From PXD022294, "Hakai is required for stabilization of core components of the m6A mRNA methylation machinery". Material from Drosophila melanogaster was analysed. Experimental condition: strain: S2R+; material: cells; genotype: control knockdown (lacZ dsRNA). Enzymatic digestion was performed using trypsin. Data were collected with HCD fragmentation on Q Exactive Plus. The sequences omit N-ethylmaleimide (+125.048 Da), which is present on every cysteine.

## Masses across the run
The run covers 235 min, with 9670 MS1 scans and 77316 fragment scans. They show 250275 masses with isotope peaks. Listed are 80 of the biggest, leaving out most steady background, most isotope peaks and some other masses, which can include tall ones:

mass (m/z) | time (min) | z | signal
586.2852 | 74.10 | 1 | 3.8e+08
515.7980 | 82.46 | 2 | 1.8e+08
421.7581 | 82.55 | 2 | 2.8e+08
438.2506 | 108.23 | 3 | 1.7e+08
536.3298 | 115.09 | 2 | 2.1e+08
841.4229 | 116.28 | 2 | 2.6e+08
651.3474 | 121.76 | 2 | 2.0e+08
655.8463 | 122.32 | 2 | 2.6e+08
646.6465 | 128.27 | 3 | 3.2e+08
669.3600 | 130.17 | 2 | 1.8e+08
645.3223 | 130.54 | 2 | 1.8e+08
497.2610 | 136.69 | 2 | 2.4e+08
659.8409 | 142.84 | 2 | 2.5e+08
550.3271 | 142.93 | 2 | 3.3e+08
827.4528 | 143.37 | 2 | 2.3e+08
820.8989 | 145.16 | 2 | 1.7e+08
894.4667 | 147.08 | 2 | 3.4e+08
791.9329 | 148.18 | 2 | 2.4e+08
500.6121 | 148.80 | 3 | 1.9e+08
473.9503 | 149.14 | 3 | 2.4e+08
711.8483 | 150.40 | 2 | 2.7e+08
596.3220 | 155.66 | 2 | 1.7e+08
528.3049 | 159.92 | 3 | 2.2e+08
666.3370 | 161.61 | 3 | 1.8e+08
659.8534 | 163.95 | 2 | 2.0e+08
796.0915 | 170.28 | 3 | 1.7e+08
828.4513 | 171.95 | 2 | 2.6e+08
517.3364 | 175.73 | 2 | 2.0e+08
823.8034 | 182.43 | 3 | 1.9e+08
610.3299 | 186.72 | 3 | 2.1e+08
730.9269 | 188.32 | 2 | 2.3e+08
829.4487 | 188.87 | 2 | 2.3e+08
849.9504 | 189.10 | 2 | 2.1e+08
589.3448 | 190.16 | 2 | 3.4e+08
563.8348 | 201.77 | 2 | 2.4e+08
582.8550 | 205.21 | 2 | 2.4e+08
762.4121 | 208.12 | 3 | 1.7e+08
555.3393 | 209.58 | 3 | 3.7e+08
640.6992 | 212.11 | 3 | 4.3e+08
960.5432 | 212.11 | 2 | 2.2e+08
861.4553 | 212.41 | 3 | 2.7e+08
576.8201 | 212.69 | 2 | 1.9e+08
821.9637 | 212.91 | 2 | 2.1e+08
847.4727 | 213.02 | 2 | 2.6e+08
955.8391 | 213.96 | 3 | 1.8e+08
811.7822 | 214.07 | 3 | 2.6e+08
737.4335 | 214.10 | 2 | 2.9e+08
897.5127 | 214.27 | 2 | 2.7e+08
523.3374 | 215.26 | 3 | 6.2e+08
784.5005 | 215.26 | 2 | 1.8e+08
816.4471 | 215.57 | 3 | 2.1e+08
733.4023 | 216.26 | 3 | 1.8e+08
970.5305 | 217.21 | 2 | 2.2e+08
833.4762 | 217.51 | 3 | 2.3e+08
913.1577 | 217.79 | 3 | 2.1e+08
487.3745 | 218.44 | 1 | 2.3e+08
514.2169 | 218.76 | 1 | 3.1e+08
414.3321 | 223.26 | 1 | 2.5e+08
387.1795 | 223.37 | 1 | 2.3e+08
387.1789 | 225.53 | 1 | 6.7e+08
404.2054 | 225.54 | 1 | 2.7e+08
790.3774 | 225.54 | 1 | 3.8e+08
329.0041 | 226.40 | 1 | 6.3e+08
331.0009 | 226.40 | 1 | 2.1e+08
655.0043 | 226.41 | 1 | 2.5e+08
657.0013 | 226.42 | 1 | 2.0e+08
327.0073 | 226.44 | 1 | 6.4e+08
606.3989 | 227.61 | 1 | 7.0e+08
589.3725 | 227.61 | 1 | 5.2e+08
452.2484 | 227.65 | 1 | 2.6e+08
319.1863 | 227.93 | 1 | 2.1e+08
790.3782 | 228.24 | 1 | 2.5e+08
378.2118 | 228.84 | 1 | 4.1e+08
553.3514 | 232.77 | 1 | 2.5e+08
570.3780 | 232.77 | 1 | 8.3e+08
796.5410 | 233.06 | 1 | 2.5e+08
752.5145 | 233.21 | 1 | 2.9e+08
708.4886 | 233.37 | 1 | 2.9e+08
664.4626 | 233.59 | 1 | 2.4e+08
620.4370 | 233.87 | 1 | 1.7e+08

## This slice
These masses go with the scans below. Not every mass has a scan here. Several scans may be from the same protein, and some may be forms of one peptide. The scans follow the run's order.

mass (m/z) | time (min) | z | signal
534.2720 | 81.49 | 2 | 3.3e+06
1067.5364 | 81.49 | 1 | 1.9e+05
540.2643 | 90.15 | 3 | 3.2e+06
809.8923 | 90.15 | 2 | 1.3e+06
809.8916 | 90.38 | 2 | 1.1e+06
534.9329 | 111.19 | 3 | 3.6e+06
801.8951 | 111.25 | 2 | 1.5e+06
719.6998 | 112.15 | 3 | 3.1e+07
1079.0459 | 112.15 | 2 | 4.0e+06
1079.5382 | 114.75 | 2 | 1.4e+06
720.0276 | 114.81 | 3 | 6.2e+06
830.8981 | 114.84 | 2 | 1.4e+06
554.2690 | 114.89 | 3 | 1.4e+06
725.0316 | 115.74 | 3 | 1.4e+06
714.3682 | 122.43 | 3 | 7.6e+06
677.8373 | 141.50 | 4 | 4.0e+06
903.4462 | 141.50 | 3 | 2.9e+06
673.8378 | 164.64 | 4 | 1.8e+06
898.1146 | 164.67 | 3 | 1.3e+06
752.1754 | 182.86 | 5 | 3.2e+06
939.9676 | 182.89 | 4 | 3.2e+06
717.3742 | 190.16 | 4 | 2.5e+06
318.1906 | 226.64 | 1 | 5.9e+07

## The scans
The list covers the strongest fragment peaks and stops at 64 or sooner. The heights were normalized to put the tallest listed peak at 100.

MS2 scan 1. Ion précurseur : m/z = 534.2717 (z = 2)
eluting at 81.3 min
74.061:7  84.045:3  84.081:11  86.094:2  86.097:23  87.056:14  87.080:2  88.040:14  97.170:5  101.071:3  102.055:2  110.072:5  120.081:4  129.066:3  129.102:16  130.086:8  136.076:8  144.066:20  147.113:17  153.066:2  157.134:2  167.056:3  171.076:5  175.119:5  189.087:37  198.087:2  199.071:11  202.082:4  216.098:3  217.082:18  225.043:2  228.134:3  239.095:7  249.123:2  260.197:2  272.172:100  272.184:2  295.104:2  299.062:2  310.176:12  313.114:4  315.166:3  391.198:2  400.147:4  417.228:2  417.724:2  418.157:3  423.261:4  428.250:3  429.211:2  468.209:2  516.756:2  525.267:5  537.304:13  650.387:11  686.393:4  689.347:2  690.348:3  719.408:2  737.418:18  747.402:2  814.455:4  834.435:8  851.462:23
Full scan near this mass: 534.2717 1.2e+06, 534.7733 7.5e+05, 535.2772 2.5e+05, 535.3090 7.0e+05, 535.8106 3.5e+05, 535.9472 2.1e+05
First choice: DTNSINLYK
Estimated confidence: almost certain, 99%
From: Exportin-1 (emb, Q9TVM2)
Annotation: 74.061 -> Imm-T, 84.081 -> Imm-K-NH3, 86.097 -> Imm-L/I, 87.056 -> Imm-N, 88.040 -> a1, 129.102 -> y1-H2O, 130.086 -> y1-NH3, 136.076 -> Imm-Y, 147.113 -> y1, 189.087 -> a2, 198.087 -> int(TN-H2O), 199.071 -> b2-H2O, 202.082 -> int(NS), 216.098 -> int(TN), 217.082 -> b2, 228.134 -> int(IN), 310.176 -> y2, 313.114 -> b3-H2O, 315.166 -> int(NSI), 391.198 -> int(NLY), 400.147 -> b4-H2O, 417.228 -> y7-H2O(2+), 417.724 -> y7-NH3(2+), 418.157 -> b4, 423.261 -> y3, 428.250 -> int(SINL), 429.211 -> int(NSIN), 525.267 -> prec-H2O(2+), 537.304 -> y4, 650.387 -> y5, 719.408 -> y6-H2O, 737.418 -> y6, 834.435 -> y7-NH3, 851.462 -> y7

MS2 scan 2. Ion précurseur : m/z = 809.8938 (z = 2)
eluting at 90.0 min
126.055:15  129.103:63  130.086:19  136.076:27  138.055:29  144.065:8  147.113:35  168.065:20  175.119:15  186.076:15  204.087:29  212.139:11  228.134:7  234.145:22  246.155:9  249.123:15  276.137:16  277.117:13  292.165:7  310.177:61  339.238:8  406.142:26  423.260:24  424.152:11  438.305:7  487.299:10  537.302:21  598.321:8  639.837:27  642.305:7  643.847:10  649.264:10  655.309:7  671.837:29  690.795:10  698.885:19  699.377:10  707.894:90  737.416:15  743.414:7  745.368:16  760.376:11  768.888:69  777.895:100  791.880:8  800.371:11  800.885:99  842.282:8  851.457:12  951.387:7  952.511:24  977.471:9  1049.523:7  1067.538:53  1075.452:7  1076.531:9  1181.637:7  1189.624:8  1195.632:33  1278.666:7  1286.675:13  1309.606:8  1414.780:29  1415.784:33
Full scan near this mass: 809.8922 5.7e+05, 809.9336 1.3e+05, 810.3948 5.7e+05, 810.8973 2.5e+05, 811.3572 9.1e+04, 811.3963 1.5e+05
Relative to scan 1, this peptide measures about 551.24 Da heavier. Shared peaks include scan 1's y1, y2, y3, y4, y6 and y7.
First choice: EFM(+15.99)KDTNSINLYK
Estimated confidence: almost certain, 99%
From: Exportin-1 (emb, Q9TVM2)
Annotation: 129.103 -> y1-H2O, 130.086 -> y1-NH3, 136.076 -> Imm-Y, 147.113 -> y1, 228.134 -> int(IN), 249.123 -> a2, 276.137 -> int(M(+15.99)K), 277.117 -> b2, 292.165 -> y2-H2O, 310.177 -> y2, 406.142 -> b3-H2O, 423.260 -> y3, 424.152 -> b3, 537.302 -> y4, 598.321 -> y10(2+), 639.837 -> y11-CH4SO(2+), 649.264 -> b5-H2O, 655.309 -> b11(2+), 671.837 -> y11(2+), 737.416 -> y6, 745.368 -> y12(2+), 777.895 -> prec-CH4SO(2+), 800.885 -> prec-H2O(2+), 851.457 -> y7, 951.387 -> b8-H2O, 952.511 -> y8, 1049.523 -> y9-H2O, 1067.538 -> y9, 1195.632 -> y10, 1278.666 -> y11-CH4SO, 1309.606 -> b11

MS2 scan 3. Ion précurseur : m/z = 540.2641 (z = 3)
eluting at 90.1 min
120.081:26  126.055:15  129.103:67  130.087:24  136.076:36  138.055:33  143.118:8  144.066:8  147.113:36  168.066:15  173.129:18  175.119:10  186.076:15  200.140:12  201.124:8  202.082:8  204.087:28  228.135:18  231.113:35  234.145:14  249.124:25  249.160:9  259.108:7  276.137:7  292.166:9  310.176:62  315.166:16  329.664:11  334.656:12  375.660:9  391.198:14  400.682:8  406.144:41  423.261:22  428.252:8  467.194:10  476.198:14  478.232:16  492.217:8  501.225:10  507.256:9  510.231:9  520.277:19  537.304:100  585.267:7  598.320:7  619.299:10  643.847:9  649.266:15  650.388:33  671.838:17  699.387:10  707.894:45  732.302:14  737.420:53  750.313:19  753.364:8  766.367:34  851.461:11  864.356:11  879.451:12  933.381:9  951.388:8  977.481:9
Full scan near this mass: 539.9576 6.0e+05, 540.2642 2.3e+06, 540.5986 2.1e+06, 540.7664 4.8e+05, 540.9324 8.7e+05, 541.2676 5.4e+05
The same neutral mass as scan 2, in a different charge state and at about the same time. Shared peaks include scan 2's y1, y2, y3, y4, y6, y7, y10(2+) and y11(2+).
First choice: EFM(+15.99)KDTNSINLYK
Estimated confidence: almost certain, 99%
From: Exportin-1 (emb, Q9TVM2)
Annotation: 120.081 -> Imm-F, 129.103 -> y1-H2O, 130.087 -> y1-NH3, 136.076 -> Imm-Y, 147.113 -> y1, 173.129 -> int(SI-CO), 200.140 -> int(IN-CO), 201.124 -> int(SI), 202.082 -> int(NS), 228.135 -> int(IN), 249.124 -> a2, 259.108 -> b2-H2O, 276.137 -> int(M(+15.99)K), 292.166 -> y2-H2O, 310.176 -> y2, 315.166 -> int(NSI), 375.660 -> b6-H2O(2+), 391.198 -> int(NLY), 406.144 -> b3-H2O, 423.261 -> y3, 428.252 -> int(SINL), 476.198 -> b8-H2O(2+), 520.277 -> y4-NH3, 537.304 -> y4, 598.320 -> y10(2+), 649.266 -> b5-H2O, 650.388 -> y5, 671.838 -> y11(2+), 737.420 -> y6, 750.313 -> b6-H2O, 851.461 -> y7, 864.356 -> b7-H2O, 951.388 -> b8-H2O

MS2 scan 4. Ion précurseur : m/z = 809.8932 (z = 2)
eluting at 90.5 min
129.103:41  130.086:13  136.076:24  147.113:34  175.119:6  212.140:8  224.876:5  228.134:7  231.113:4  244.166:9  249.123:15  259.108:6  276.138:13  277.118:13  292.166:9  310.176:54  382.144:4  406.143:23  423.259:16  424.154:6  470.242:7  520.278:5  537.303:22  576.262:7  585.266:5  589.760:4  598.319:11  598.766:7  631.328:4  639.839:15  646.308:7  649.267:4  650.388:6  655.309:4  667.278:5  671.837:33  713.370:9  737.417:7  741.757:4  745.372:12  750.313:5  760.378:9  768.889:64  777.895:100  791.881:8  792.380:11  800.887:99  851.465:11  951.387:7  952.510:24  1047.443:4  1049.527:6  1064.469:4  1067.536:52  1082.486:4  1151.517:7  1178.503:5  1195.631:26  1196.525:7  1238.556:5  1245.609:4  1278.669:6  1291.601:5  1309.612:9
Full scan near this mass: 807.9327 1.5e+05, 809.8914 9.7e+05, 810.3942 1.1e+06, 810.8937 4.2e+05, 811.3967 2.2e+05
Same precursor as scan 2 and at about the same time. Recurring here: scan 2's y6, y7, y8, y9, y10, y10(2+), y11(2+) and y12(2+).
First choice: EFM(+15.99)KDTNSINLYK
Estimated confidence: almost certain, 99%
From: Exportin-1 (emb, Q9TVM2)
Annotation: 129.103 -> y1-H2O, 130.086 -> y1-NH3, 136.076 -> Imm-Y, 147.113 -> y1, 228.134 -> int(IN), 249.123 -> a2, 259.108 -> b2-H2O, 276.138 -> int(M(+15.99)K), 277.118 -> b2, 292.166 -> y2-H2O, 310.176 -> y2, 406.143 -> b3-H2O, 423.259 -> y3, 424.154 -> b3, 520.278 -> y4-NH3, 537.303 -> y4, 589.760 -> b10-H2O(2+), 598.319 -> y10(2+), 598.766 -> b10(2+), 639.839 -> y11-CH4SO(2+), 646.308 -> b11-H2O(2+), 649.267 -> b5-H2O, 650.388 -> y5, 655.309 -> b11(2+), 667.278 -> b5, 671.837 -> y11(2+), 713.370 -> y12-CH4SO(2+), 737.417 -> y6, 745.372 -> y12(2+), 750.313 -> b6-H2O, 777.895 -> prec-CH4SO(2+), 800.887 -> prec-H2O(2+), 851.465 -> y7, 951.387 -> b8-H2O, 952.510 -> y8, 1049.527 -> y9-H2O, 1064.469 -> b9-H2O, 1067.536 -> y9, 1082.486 -> b9, 1195.631 -> y10, 1196.525 -> b10, 1245.609 -> b11-CH4SO, 1278.669 -> y11-CH4SO, 1291.601 -> b11-H2O, 1309.612 -> b11

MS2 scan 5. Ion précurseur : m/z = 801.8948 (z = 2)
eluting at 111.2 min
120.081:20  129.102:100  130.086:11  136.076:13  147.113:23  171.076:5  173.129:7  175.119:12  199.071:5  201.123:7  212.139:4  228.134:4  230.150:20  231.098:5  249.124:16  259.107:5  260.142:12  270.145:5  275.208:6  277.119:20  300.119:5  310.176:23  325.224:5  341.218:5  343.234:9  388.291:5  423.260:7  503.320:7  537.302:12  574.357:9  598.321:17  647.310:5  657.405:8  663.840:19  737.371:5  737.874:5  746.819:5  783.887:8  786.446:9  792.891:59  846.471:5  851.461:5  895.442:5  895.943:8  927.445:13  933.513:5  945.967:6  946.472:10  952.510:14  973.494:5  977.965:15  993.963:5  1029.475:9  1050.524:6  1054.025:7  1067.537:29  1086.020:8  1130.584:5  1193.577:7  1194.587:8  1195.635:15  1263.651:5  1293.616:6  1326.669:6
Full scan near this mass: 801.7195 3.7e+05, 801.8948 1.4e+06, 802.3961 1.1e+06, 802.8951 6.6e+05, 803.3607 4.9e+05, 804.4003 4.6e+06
Compared with scan 3, the neutral mass is about 16.00 Da lighter. Shared peaks include that scan's y1, y2, y3, y4, y7 and y10(2+). Moved by the same mass, divided by the ion's charge: scan 3's y11(2+) to 663.840.
First choice: EFMKDTNSINLYK
Estimated confidence: almost certain, 99%
From: Exportin-1 (emb, Q9TVM2)
Annotation: 120.081 -> Imm-F, 129.102 -> y1-H2O, 130.086 -> y1-NH3, 136.076 -> Imm-Y, 147.113 -> y1, 173.129 -> int(SI-CO), 201.123 -> int(SI), 228.134 -> int(IN), 249.124 -> a2, 259.107 -> b2-H2O, 260.142 -> int(MK), 277.119 -> b2, 310.176 -> y2, 341.218 -> int(INL), 423.260 -> y3, 537.302 -> y4, 598.321 -> y10(2+), 647.310 -> b11(2+), 663.840 -> y11(2+), 737.371 -> y12(2+), 737.874 -> y12(2+) iso1, 792.891 -> prec-H2O(2+), 851.461 -> y7, 952.510 -> y8, 1067.537 -> y9, 1195.635 -> y10, 1293.616 -> b11, 1326.669 -> y11

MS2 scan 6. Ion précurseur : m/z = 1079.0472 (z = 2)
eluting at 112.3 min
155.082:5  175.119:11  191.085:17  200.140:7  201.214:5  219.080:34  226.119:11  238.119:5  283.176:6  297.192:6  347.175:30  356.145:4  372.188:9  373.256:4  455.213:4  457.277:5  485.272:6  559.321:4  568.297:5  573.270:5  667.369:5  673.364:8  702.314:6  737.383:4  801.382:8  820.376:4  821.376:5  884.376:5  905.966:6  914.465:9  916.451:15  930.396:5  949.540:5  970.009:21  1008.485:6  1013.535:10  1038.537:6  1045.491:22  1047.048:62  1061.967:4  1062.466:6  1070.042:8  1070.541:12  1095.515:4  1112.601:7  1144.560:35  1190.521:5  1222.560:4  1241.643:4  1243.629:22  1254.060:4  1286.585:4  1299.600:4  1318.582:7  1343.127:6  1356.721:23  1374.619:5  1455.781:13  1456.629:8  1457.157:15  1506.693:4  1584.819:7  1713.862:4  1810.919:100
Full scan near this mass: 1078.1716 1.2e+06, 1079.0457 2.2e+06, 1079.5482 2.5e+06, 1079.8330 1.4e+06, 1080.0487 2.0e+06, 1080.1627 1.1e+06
First choice: M(+15.99)AKPEEVLVVENENGEVVR
Estimated confidence: almost certain, 99%
From: Exportin-1 (emb, Q9TVM2)
Annotation: 155.082 -> b2-CH4SO, 175.119 -> y1, 191.085 -> a2, 200.140 -> int(AK), 219.080 -> b2, 283.176 -> b3-CH4SO, 297.192 -> int(AKP), 347.175 -> b3, 356.145 -> int(PEE), 373.256 -> y3, 455.213 -> int(PEEV), 485.272 -> y4-NH3, 559.321 -> y5, 568.297 -> int(PEEVL), 573.270 -> b5, 667.369 -> int(PEEVLV), 673.364 -> y6, 702.314 -> b6, 737.383 -> b7-CH4SO, 801.382 -> b7, 905.966 -> y16(2+), 914.465 -> b8, 916.451 -> y8, 949.540 -> b9-CH4SO, 970.009 -> y17(2+), 1013.535 -> b9, 1045.491 -> y9, 1047.048 -> prec-CH4SO(2+), 1070.042 -> prec-H2O(2+), 1070.541 -> prec-NH3(2+), 1112.601 -> b10, 1144.560 -> y10, 1241.643 -> b11, 1243.629 -> y11, 1356.721 -> y12, 1455.781 -> y13, 1584.819 -> y14, 1713.862 -> y15, 1810.919 -> y16

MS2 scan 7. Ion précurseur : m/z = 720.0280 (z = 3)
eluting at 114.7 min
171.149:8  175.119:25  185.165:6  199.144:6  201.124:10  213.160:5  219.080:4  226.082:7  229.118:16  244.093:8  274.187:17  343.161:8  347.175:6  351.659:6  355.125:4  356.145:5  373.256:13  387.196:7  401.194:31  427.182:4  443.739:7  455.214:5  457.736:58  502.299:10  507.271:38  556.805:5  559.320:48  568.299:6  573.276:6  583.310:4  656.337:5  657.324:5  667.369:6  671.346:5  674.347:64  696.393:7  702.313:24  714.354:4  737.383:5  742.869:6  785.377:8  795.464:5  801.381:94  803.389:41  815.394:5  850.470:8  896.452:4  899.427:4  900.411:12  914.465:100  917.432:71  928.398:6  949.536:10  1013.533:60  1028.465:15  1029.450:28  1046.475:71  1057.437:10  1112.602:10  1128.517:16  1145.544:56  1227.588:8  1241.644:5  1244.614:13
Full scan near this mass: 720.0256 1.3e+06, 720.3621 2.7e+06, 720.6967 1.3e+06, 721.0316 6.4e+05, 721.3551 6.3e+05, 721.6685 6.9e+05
Relative to scan 6, this peptide measures about 0.98 Da heavier. Recurring here: that scan's b7, b8, b9, b10, b11, y1, y3 and y5. Moved by the same mass: that scan's y6 to 674.347, y8 to 917.432, y9 to 1046.475, y10 to 1145.544, y11 to 1244.614.
First choice: M(+15.99)AKPEEVLVVENEN(+0.98)GEVVR
Estimated confidence: almost certain, 99%
From: Exportin-1 (emb, Q9TVM2)
Annotation: 171.149 -> int(VV-CO), 175.119 -> y1, 185.165 -> int(VL-CO), 199.144 -> int(VV), 201.124 -> int(EV-CO), 213.160 -> int(VL), 219.080 -> b2, 226.082 -> int(EN-H2O), 229.118 -> int(EV), 244.093 -> int(EN), 274.187 -> y2, 343.161 -> int(VEN), 347.175 -> b3, 351.659 -> b6(2+), 356.145 -> int(PEE), 373.256 -> y3, 401.194 -> b7(2+), 455.214 -> int(PEEV), 457.736 -> b8(2+), 502.299 -> y4, 507.271 -> b9(2+), 556.805 -> b10(2+), 559.320 -> y5, 568.299 -> int(PEEVL), 573.276 -> b5, 656.337 -> y6-H2O, 657.324 -> y6-NH3, 667.369 -> int(PEEVLV), 674.347 -> y6, 702.313 -> b6, 714.354 -> prec-NH3(3+), 737.383 -> b7-CH4SO, 742.869 -> b13(2+), 785.377 -> y7-H2O, 801.381 -> b7, 803.389 -> y7, 850.470 -> b8-CH4SO, 896.452 -> b8-H2O, 899.427 -> y8-H2O, 900.411 -> y8-NH3, 914.465 -> b8, 917.432 -> y8, 949.536 -> b9-CH4SO, 1013.533 -> b9, 1028.465 -> y9-H2O, 1029.450 -> y9-NH3, 1046.475 -> y9, 1112.602 -> b10, 1128.517 -> y10-NH3, 1145.544 -> y10, 1227.588 -> y11-NH3, 1241.644 -> b11, 1244.614 -> y11

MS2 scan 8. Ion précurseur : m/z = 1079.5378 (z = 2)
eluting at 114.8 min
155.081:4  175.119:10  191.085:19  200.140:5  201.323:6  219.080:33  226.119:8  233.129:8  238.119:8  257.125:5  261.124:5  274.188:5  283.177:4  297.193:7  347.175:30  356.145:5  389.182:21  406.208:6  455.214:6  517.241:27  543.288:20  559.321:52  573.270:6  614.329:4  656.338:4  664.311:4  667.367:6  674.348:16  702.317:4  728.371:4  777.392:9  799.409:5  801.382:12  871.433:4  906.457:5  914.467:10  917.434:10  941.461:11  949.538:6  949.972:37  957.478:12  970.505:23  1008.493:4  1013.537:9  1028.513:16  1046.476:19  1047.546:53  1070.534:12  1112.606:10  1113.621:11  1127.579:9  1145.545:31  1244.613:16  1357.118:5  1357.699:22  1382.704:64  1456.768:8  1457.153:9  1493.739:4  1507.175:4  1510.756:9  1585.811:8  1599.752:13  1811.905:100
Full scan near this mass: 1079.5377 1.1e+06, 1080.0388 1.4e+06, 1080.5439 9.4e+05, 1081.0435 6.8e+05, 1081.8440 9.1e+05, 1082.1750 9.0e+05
The same neutral mass as scan 7, in a different charge state and at about the same time. The peaks in common include that scan's y1, y2, y5, y6, y8, y9, y10 and y11.
First choice: M(+15.99)AKPEEVLVVENEN(+0.98)GEVVR
Estimated confidence: almost certain, 99%
From: Exportin-1 (emb, Q9TVM2)
Annotation: 155.081 -> b2-CH4SO, 175.119 -> y1, 191.085 -> a2, 200.140 -> int(AK), 219.080 -> b2, 274.188 -> y2, 283.177 -> b3-CH4SO, 297.193 -> int(AKP), 347.175 -> b3, 356.145 -> int(PEE), 455.214 -> int(PEEV), 559.321 -> y5, 573.270 -> b5, 656.338 -> y6-H2O, 667.367 -> int(PEEVLV), 674.348 -> y6, 702.317 -> b6, 801.382 -> b7, 906.457 -> y16(2+), 914.467 -> b8, 917.434 -> y8, 949.538 -> b9-CH4SO, 970.505 -> y17(2+), 1013.537 -> b9, 1046.476 -> y9, 1047.546 -> prec-CH4SO(2+), 1070.534 -> prec-H2O(2+), 1112.606 -> b10, 1145.545 -> y10, 1244.613 -> y11, 1357.699 -> y12, 1456.768 -> y13, 1585.811 -> y14, 1599.752 -> b14, 1811.905 -> y16

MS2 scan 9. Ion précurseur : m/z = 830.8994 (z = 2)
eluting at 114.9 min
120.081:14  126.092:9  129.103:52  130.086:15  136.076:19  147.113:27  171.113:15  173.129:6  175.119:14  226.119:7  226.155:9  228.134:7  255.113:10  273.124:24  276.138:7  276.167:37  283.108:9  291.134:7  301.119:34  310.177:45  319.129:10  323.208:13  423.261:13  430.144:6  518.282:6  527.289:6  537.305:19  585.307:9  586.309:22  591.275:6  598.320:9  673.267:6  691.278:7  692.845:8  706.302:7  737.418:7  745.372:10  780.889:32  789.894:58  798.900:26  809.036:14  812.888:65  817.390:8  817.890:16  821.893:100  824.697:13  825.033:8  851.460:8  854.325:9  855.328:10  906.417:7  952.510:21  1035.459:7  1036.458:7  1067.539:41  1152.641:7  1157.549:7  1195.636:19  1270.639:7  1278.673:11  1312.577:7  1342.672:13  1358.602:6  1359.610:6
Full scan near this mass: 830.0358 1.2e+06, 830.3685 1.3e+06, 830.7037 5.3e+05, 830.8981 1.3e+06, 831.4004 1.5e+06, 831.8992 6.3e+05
Relative to scan 2, the neutral mass is about 42.01 Da heavier. Shared peaks include scan 2's y4, y6, y7, y8, y9, y10, y10(2+) and y12(2+). Shifted by that mass: scan 2's b2 to 319.129.
First choice: (+42.01)-EFM(+15.99)KDTNSINLYK
Estimated confidence: highly likely, 85%
Other contenders: anything else, less likely, 15%
From: Exportin-1 (emb, Q9TVM2)
Annotation: 120.081 -> Imm-F, 129.103 -> y1-H2O, 130.086 -> y1-NH3, 136.076 -> Imm-Y, 147.113 -> y1, 228.134 -> int(IN), 276.138 -> int(M(+15.99)K), 291.134 -> a2, 301.119 -> b2-H2O, 310.177 -> y2, 319.129 -> b2, 423.261 -> y3, 537.305 -> y4, 598.320 -> y10(2+), 691.278 -> b5-H2O, 737.418 -> y6, 745.372 -> y12(2+), 798.900 -> prec-CH4SO(2+), 821.893 -> prec-H2O(2+), 851.460 -> y7, 952.510 -> y8, 1067.539 -> y9, 1195.636 -> y10, 1278.673 -> y11-CH4SO, 1342.672 -> y11

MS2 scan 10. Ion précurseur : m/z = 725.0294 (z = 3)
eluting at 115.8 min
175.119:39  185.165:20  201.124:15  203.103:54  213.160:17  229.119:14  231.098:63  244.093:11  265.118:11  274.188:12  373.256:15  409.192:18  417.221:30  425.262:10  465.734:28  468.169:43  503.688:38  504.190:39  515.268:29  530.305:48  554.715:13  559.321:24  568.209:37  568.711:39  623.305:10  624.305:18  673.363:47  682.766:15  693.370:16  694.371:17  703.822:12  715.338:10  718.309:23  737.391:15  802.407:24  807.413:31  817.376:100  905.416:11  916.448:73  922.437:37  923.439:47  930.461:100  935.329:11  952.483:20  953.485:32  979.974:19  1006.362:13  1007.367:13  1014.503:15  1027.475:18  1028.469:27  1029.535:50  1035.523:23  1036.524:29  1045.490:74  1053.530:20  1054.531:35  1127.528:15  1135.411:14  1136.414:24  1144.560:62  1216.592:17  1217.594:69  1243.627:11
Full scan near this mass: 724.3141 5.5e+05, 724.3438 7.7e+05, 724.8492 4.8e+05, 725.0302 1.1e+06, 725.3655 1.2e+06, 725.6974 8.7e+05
Compared with scan 6, the neutral mass is about 15.99 Da heavier. The peaks in common include that scan's y1, y3, y5, y6, y8, y9, y10 and y11. Moved by the same mass: that scan's b6 to 718.309, b7 to 817.376, b8 to 930.461, b9 to 1029.535.
First choice: M(+31.99)AKPEEVLVVENENGEVVR
Estimated confidence: more likely than not, 75%
Other contenders: anything else, less likely, 25%
From: Exportin-1 (emb, Q9TVM2), if the peptide is right
Annotation: 175.119 -> y1, 185.165 -> int(VL-CO), 201.124 -> int(EV-CO), 213.160 -> int(VL), 229.119 -> int(EV), 244.093 -> int(EN), 274.188 -> y2, 373.256 -> y3, 409.192 -> b7(2+), 465.734 -> b8(2+), 515.268 -> b9(2+), 559.321 -> y5, 673.363 -> y6, 718.309 -> b6, 802.407 -> y7, 817.376 -> b7, 916.448 -> y8, 930.461 -> b8, 1027.475 -> y9-H2O, 1028.469 -> y9-NH3, 1029.535 -> b9, 1045.490 -> y9, 1127.528 -> y10-NH3, 1144.560 -> y10, 1243.627 -> y11

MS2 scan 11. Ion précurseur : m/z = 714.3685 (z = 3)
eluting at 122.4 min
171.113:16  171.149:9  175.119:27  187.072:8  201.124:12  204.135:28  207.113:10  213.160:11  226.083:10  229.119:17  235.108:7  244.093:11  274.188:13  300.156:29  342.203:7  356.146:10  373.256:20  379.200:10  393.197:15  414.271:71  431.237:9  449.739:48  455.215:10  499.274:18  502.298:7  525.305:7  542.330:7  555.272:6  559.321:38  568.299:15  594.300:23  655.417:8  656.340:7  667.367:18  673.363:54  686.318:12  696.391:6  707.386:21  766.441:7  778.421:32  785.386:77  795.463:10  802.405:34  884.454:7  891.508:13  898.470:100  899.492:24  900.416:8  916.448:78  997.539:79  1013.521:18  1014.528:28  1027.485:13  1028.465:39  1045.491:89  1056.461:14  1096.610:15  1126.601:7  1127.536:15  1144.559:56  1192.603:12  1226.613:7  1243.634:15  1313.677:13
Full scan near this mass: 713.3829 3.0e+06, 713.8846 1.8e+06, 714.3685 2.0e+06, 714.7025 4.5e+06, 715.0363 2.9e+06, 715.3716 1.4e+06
Relative to scan 6, this peptide measures about 16.00 Da lighter. Recurring here: that scan's y1, y3, y5, y6, y8, y9, y10 and y11. Shifted by that mass: scan 6's b6 to 686.318, b7 to 785.386, b8 to 898.470, b9 to 997.539, b10 to 1096.610.
First choice: MAKPEEVLVVENENGEVVR
Estimated confidence: almost certain, 99%
From: Exportin-1 (emb, Q9TVM2)
Annotation: 175.119 -> y1, 187.072 -> int(GE), 201.124 -> int(EV-CO), 213.160 -> int(VL), 226.083 -> int(EN-H2O), 229.119 -> int(EV), 244.093 -> int(EN), 274.188 -> y2, 342.203 -> int(EVL), 356.146 -> int(PEE), 373.256 -> y3, 393.197 -> b7(2+), 449.739 -> b8(2+), 455.215 -> int(PEEV), 499.274 -> b9(2+), 502.298 -> y4, 559.321 -> y5, 568.299 -> int(PEEVL), 656.340 -> y6-NH3, 667.367 -> int(PEEVLV), 673.363 -> y6, 686.318 -> b6, 785.386 -> b7, 802.405 -> y7, 898.470 -> b8, 916.448 -> y8, 997.539 -> b9, 1027.485 -> y9-H2O, 1028.465 -> y9-NH3, 1045.491 -> y9, 1096.610 -> b10, 1127.536 -> y10-NH3, 1144.559 -> y10, 1226.613 -> y11-NH3, 1243.634 -> y11
Likely interfering peptide: IGELDDQLQPIGK/2 at m/z 713.38, with 171.113 -> b2, 204.135 -> y2, 300.156 -> b3, 414.271 -> y4, 542.330 -> y5, 655.417 -> y6, 1013.521 -> y9

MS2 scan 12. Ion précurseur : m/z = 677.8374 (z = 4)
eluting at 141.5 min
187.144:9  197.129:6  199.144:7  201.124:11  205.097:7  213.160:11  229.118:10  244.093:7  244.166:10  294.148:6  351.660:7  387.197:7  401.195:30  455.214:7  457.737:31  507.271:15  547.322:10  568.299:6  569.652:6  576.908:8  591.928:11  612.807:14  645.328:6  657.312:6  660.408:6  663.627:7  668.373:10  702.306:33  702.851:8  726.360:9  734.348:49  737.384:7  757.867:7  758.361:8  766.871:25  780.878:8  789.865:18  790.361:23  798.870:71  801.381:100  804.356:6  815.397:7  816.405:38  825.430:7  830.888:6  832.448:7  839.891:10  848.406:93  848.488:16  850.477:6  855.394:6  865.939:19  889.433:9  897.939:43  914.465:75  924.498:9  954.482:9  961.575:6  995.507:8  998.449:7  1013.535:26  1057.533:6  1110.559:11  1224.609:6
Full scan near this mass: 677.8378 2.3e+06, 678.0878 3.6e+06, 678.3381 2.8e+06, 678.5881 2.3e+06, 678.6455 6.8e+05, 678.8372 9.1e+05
Against scan 6, this peptide measures about 551.24 Da heavier. Shared peaks include that scan's b7, b8 and b9. Moved by the same mass: that scan's y1 to 726.360 (y5 here), y3 to 924.498 (y7 here), y5 to 1110.559 (y9 here), y6 to 1224.609 (y10 here).
First choice: M(+15.99)AKPEEVLVVENENGEVVREFM(+15.99)K
Estimated confidence: almost certain, 99%
From: Exportin-1 (emb, Q9TVM2)
Annotation: 199.144 -> int(VV), 201.124 -> int(EV-CO), 213.160 -> int(VL), 229.118 -> int(EV), 244.093 -> int(EN), 294.148 -> y2, 351.660 -> b6(2+), 401.195 -> b7(2+), 455.214 -> int(PEEV), 457.737 -> b8(2+), 507.271 -> b9(2+), 568.299 -> int(PEEVL), 612.807 -> y10(2+), 726.360 -> y5, 734.348 -> y12(2+), 737.384 -> b7-CH4SO, 766.871 -> y13-CH4SO(2+), 789.865 -> y13-H2O(2+), 790.361 -> y13-NH3(2+), 798.870 -> y13(2+), 801.381 -> b7, 816.405 -> y14-CH4SO(2+), 825.430 -> y6, 839.891 -> y14-NH3(2+), 848.406 -> y14(2+), 865.939 -> y15-CH4SO(2+), 889.433 -> y15-NH3(2+), 897.939 -> y15(2+), 914.465 -> b8, 924.498 -> y7, 954.482 -> y16(2+), 1013.535 -> b9, 1110.559 -> y9, 1224.609 -> y10

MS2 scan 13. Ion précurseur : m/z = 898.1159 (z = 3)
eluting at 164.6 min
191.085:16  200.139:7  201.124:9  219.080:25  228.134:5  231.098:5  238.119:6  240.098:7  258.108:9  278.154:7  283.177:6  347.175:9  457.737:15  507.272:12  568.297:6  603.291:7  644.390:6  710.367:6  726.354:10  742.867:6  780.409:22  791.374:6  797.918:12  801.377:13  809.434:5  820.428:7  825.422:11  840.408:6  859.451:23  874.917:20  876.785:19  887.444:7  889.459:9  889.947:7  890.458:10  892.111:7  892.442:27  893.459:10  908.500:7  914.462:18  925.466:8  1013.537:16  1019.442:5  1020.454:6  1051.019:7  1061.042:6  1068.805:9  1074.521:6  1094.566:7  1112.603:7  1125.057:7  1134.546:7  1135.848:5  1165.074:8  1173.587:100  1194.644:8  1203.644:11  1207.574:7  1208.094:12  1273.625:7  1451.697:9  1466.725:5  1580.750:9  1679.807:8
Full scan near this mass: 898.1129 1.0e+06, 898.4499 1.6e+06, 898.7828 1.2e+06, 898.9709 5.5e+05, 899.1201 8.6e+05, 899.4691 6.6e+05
Relative to scan 12, the neutral mass is about 15.99 Da lighter. Shared peaks include scan 12's b7, b8, b8(2+), b9 and b9(2+). Shifted by that mass: scan 12's y2 to 278.154, y5 to 710.367, y6 to 809.434, y7 to 908.500, y9 to 1094.566.
First choice: M(+15.99)AKPEEVLVVENENGEVVREFMK
Estimated confidence: almost certain, 99%
From: Exportin-1 (emb, Q9TVM2)
Annotation: 191.085 -> a2, 200.139 -> int(AK), 219.080 -> b2, 278.154 -> y2, 283.177 -> b3-CH4SO, 347.175 -> b3, 457.737 -> b8(2+), 507.272 -> b9(2+), 568.297 -> int(PEEVL), 710.367 -> y5, 726.354 -> y12(2+), 742.867 -> b13(2+), 791.374 -> b14-NH3(2+), 801.377 -> b7, 809.434 -> y6, 825.422 -> y21(3+), 840.408 -> y14(2+), 876.785 -> prec-CH4SO(3+), 889.947 -> y15(2+), 892.111 -> prec-H2O(3+), 892.442 -> prec-NH3(3+), 908.500 -> y7, 914.462 -> b8, 1013.537 -> b9, 1061.042 -> b19-H2O(2+), 1094.566 -> y9, 1112.603 -> b10, 1125.057 -> y19(2+), 1165.074 -> y20-NH3(2+), 1173.587 -> y20(2+), 1208.094 -> b21(2+), 1273.625 -> b22(2+), 1451.697 -> y12, 1466.725 -> b13-H2O, 1580.750 -> y13, 1679.807 -> y14

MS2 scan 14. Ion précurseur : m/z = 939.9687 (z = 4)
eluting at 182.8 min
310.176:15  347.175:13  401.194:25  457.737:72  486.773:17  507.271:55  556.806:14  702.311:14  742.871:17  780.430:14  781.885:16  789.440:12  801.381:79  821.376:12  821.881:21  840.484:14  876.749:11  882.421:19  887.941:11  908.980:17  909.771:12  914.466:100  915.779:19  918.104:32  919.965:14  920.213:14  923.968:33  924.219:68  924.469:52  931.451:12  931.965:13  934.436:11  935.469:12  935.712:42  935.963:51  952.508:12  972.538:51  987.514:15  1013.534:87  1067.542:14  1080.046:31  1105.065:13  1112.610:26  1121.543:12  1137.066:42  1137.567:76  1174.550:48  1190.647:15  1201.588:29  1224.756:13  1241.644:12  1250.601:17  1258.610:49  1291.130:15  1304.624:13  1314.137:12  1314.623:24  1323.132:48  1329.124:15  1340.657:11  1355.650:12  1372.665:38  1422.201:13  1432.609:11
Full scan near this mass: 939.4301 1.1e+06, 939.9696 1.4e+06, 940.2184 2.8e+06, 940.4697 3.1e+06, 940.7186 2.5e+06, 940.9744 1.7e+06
Relative to scan 12, the neutral mass is about 1048.53 Da heavier. Recurring here: scan 12's b7, b7(2+), b8, b8(2+), b9 and b9(2+). Shifted by that mass, divided by the ion's charge: scan 12's y10(2+) to 1137.066 (y19(2+) here), y12(2+) to 1258.610 (y21(2+) here), y13(2+) to 1323.132 (y22(2+) here), y14(2+) to 1372.665 (y23(2+) here), y15(2+) to 1422.201 (y24(2+) here).
First choice: M(+15.99)AKPEEVLVVENENGEVVREFM(+15.99)KDTNSINLYK
Estimated confidence: highly likely, 90%
From: Exportin-1 (emb, Q9TVM2)
Annotation: 310.176 -> y2, 347.175 -> b3, 401.194 -> b7(2+), 457.737 -> b8(2+), 507.271 -> b9(2+), 556.806 -> b10(2+), 702.311 -> b6, 742.871 -> b13(2+), 801.381 -> b7, 882.421 -> y22(3+), 887.941 -> y14(2+), 914.466 -> b8, 923.968 -> prec-CH4SO(4+), 924.219 -> prec-CH4SO(4+) iso1, 924.469 -> prec-CH4SO(4+) iso2, 935.469 -> prec-H2O(4+), 935.712 -> prec-NH3(4+), 935.963 -> prec-NH3(4+) iso1, 952.508 -> y8, 1013.534 -> b9, 1067.542 -> y9, 1080.046 -> y18(2+), 1105.065 -> y19-CH4SO(2+), 1112.610 -> b10, 1137.066 -> y19(2+), 1137.567 -> y29(3+), 1201.588 -> y20(2+), 1241.644 -> b11, 1258.610 -> y21(2+), 1291.130 -> y22-CH4SO(2+), 1314.137 -> y22-H2O(2+), 1314.623 -> y22-NH3(2+), 1323.132 -> y22(2+), 1340.657 -> y23-CH4SO(2+), 1372.665 -> y23(2+), 1422.201 -> y24(2+)

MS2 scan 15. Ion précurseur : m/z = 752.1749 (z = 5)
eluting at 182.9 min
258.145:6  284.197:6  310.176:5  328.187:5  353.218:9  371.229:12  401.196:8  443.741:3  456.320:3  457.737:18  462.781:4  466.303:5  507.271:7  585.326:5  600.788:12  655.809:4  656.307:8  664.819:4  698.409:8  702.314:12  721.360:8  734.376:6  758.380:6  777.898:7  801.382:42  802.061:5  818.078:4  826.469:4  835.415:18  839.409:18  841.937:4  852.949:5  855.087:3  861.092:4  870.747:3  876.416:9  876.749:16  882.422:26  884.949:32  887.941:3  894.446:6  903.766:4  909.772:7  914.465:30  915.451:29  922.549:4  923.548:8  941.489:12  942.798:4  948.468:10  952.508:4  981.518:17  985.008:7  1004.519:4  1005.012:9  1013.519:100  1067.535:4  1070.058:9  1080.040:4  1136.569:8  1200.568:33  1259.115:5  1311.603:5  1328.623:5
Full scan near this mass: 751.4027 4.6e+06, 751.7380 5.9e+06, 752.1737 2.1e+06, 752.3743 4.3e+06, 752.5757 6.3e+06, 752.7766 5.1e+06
The same neutral mass as scan 14, in a different charge state and at about the same time. Shared peaks include that scan's b8(2+), b9(2+), y2, y8, y9, y14(2+), y18(2+) and y22(3+).
First choice: M(+15.99)AKPEEVLVVENENGEVVREFM(+15.99)KDTNSINLYK
Estimated confidence: highly likely, 90%
From: Exportin-1 (emb, Q9TVM2)
Annotation: 310.176 -> y2, 328.187 -> int(VVE), 401.196 -> b7(2+), 457.737 -> b8(2+), 507.271 -> b9(2+), 702.314 -> b6, 758.380 -> y19(3+), 801.382 -> b7, 839.409 -> y21(3+), 882.422 -> y22(3+), 887.941 -> y14(2+), 914.465 -> b8, 915.451 -> y23(3+), 948.468 -> y24(3+), 952.508 -> y8, 1067.535 -> y9, 1080.040 -> y18(2+)
Likely interfering peptide: IIGSIVDLLQPSHQM(+15.99)LNETK/3 at m/z 751.40, with 284.197 -> b3, 371.229 -> b4, 698.409 -> b7, 1200.568 -> y10, 1328.623 -> y11

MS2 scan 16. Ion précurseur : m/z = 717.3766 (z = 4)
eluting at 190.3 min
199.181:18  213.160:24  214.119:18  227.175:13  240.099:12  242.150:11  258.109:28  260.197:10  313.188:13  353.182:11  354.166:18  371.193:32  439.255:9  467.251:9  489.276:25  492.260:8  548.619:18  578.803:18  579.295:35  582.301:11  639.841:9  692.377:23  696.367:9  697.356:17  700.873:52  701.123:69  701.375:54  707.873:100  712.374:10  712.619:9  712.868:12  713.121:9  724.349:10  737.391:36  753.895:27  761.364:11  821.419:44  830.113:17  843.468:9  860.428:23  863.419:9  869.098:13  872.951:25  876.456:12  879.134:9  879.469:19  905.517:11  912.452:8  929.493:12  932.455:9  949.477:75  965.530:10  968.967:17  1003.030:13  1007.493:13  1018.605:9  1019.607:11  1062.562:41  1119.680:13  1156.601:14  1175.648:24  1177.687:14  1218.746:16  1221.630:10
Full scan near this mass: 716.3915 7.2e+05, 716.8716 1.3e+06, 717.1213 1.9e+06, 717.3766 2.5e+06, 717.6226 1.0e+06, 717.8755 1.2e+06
First choice: NM(+15.99)RETLVFLTHLDSVDTDRIMTLK at M+2
Estimated confidence: highly likely, 90%
From: Exportin-1 (emb, Q9TVM2)
Annotation: 260.197 -> y2, 489.276 -> y8(2+), 548.619 -> y14(3+), 582.301 -> y15(3+), 639.841 -> y11(2+), 697.356 -> y12(2+), 700.873 -> prec-CH4SO(4+), 701.123 -> prec-CH4SO(4+) iso1, 701.375 -> prec-CH4SO(4+) iso2, 712.374 -> prec-H2O(4+), 712.619 -> prec-NH3(4+), 712.868 -> prec-NH3(4+) iso1, 713.121 -> prec-NH3(4+) iso2, 753.895 -> y13(2+), 761.364 -> b6, 860.428 -> b7, 869.098 -> b22(3+), 872.951 -> y15(2+), 929.493 -> y16(2+), 1003.030 -> y17(2+), 1007.493 -> b8, 1221.630 -> b10

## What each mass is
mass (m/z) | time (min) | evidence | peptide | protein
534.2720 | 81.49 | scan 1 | DTNSINLYK | emb
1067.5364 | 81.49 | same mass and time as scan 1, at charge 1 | DTNSINLYK | emb
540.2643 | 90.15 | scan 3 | EFM(+15.99)KDTNSINLYK | emb
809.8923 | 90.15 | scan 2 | EFM(+15.99)KDTNSINLYK | emb
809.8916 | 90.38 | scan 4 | EFM(+15.99)KDTNSINLYK | emb
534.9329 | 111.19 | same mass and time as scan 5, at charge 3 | EFMKDTNSINLYK | emb
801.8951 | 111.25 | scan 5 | EFMKDTNSINLYK | emb
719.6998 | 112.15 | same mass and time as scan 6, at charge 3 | M(+15.99)AKPEEVLVVENENGEVVR | emb
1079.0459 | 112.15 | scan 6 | M(+15.99)AKPEEVLVVENENGEVVR | emb
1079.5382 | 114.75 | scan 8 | M(+15.99)AKPEEVLVVENEN(+0.98)GEVVR | emb
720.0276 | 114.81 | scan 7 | M(+15.99)AKPEEVLVVENEN(+0.98)GEVVR | emb
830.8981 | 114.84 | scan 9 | (+42.01)-EFM(+15.99)KDTNSINLYK | emb
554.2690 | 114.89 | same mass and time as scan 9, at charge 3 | (+42.01)-EFM(+15.99)KDTNSINLYK | emb
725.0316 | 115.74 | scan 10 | M(+31.99)AKPEEVLVVENENGEVVR (uncertain) | emb, if the peptide is right
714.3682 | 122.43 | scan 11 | MAKPEEVLVVENENGEVVR | emb
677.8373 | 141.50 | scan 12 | M(+15.99)AKPEEVLVVENENGEVVREFM(+15.99)K | emb
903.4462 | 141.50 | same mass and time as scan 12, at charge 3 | M(+15.99)AKPEEVLVVENENGEVVREFM(+15.99)K | emb
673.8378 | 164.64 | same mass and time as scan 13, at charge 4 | M(+15.99)AKPEEVLVVENENGEVVREFMK | emb
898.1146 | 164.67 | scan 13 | M(+15.99)AKPEEVLVVENENGEVVREFMK | emb
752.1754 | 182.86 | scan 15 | M(+15.99)AKPEEVLVVENENGEVVREFM(+15.99)KDTNSINLYK | emb
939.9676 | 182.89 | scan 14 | M(+15.99)AKPEEVLVVENENGEVVREFM(+15.99)KDTNSINLYK | emb
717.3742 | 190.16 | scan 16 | NM(+15.99)RETLVFLTHLDSVDTDRIMTLK at M+2 | emb
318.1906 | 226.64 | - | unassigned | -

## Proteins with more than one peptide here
- Scans 1, 2, 3, 4, 5, 6, 7, 8, 9, 11, 12, 13, 14, 15 and 16: 6 peptides of Exportin-1 (emb, Q9TVM2). These scans cover residues 416-471 of its 1063 residues. Scan 10 may belong here too.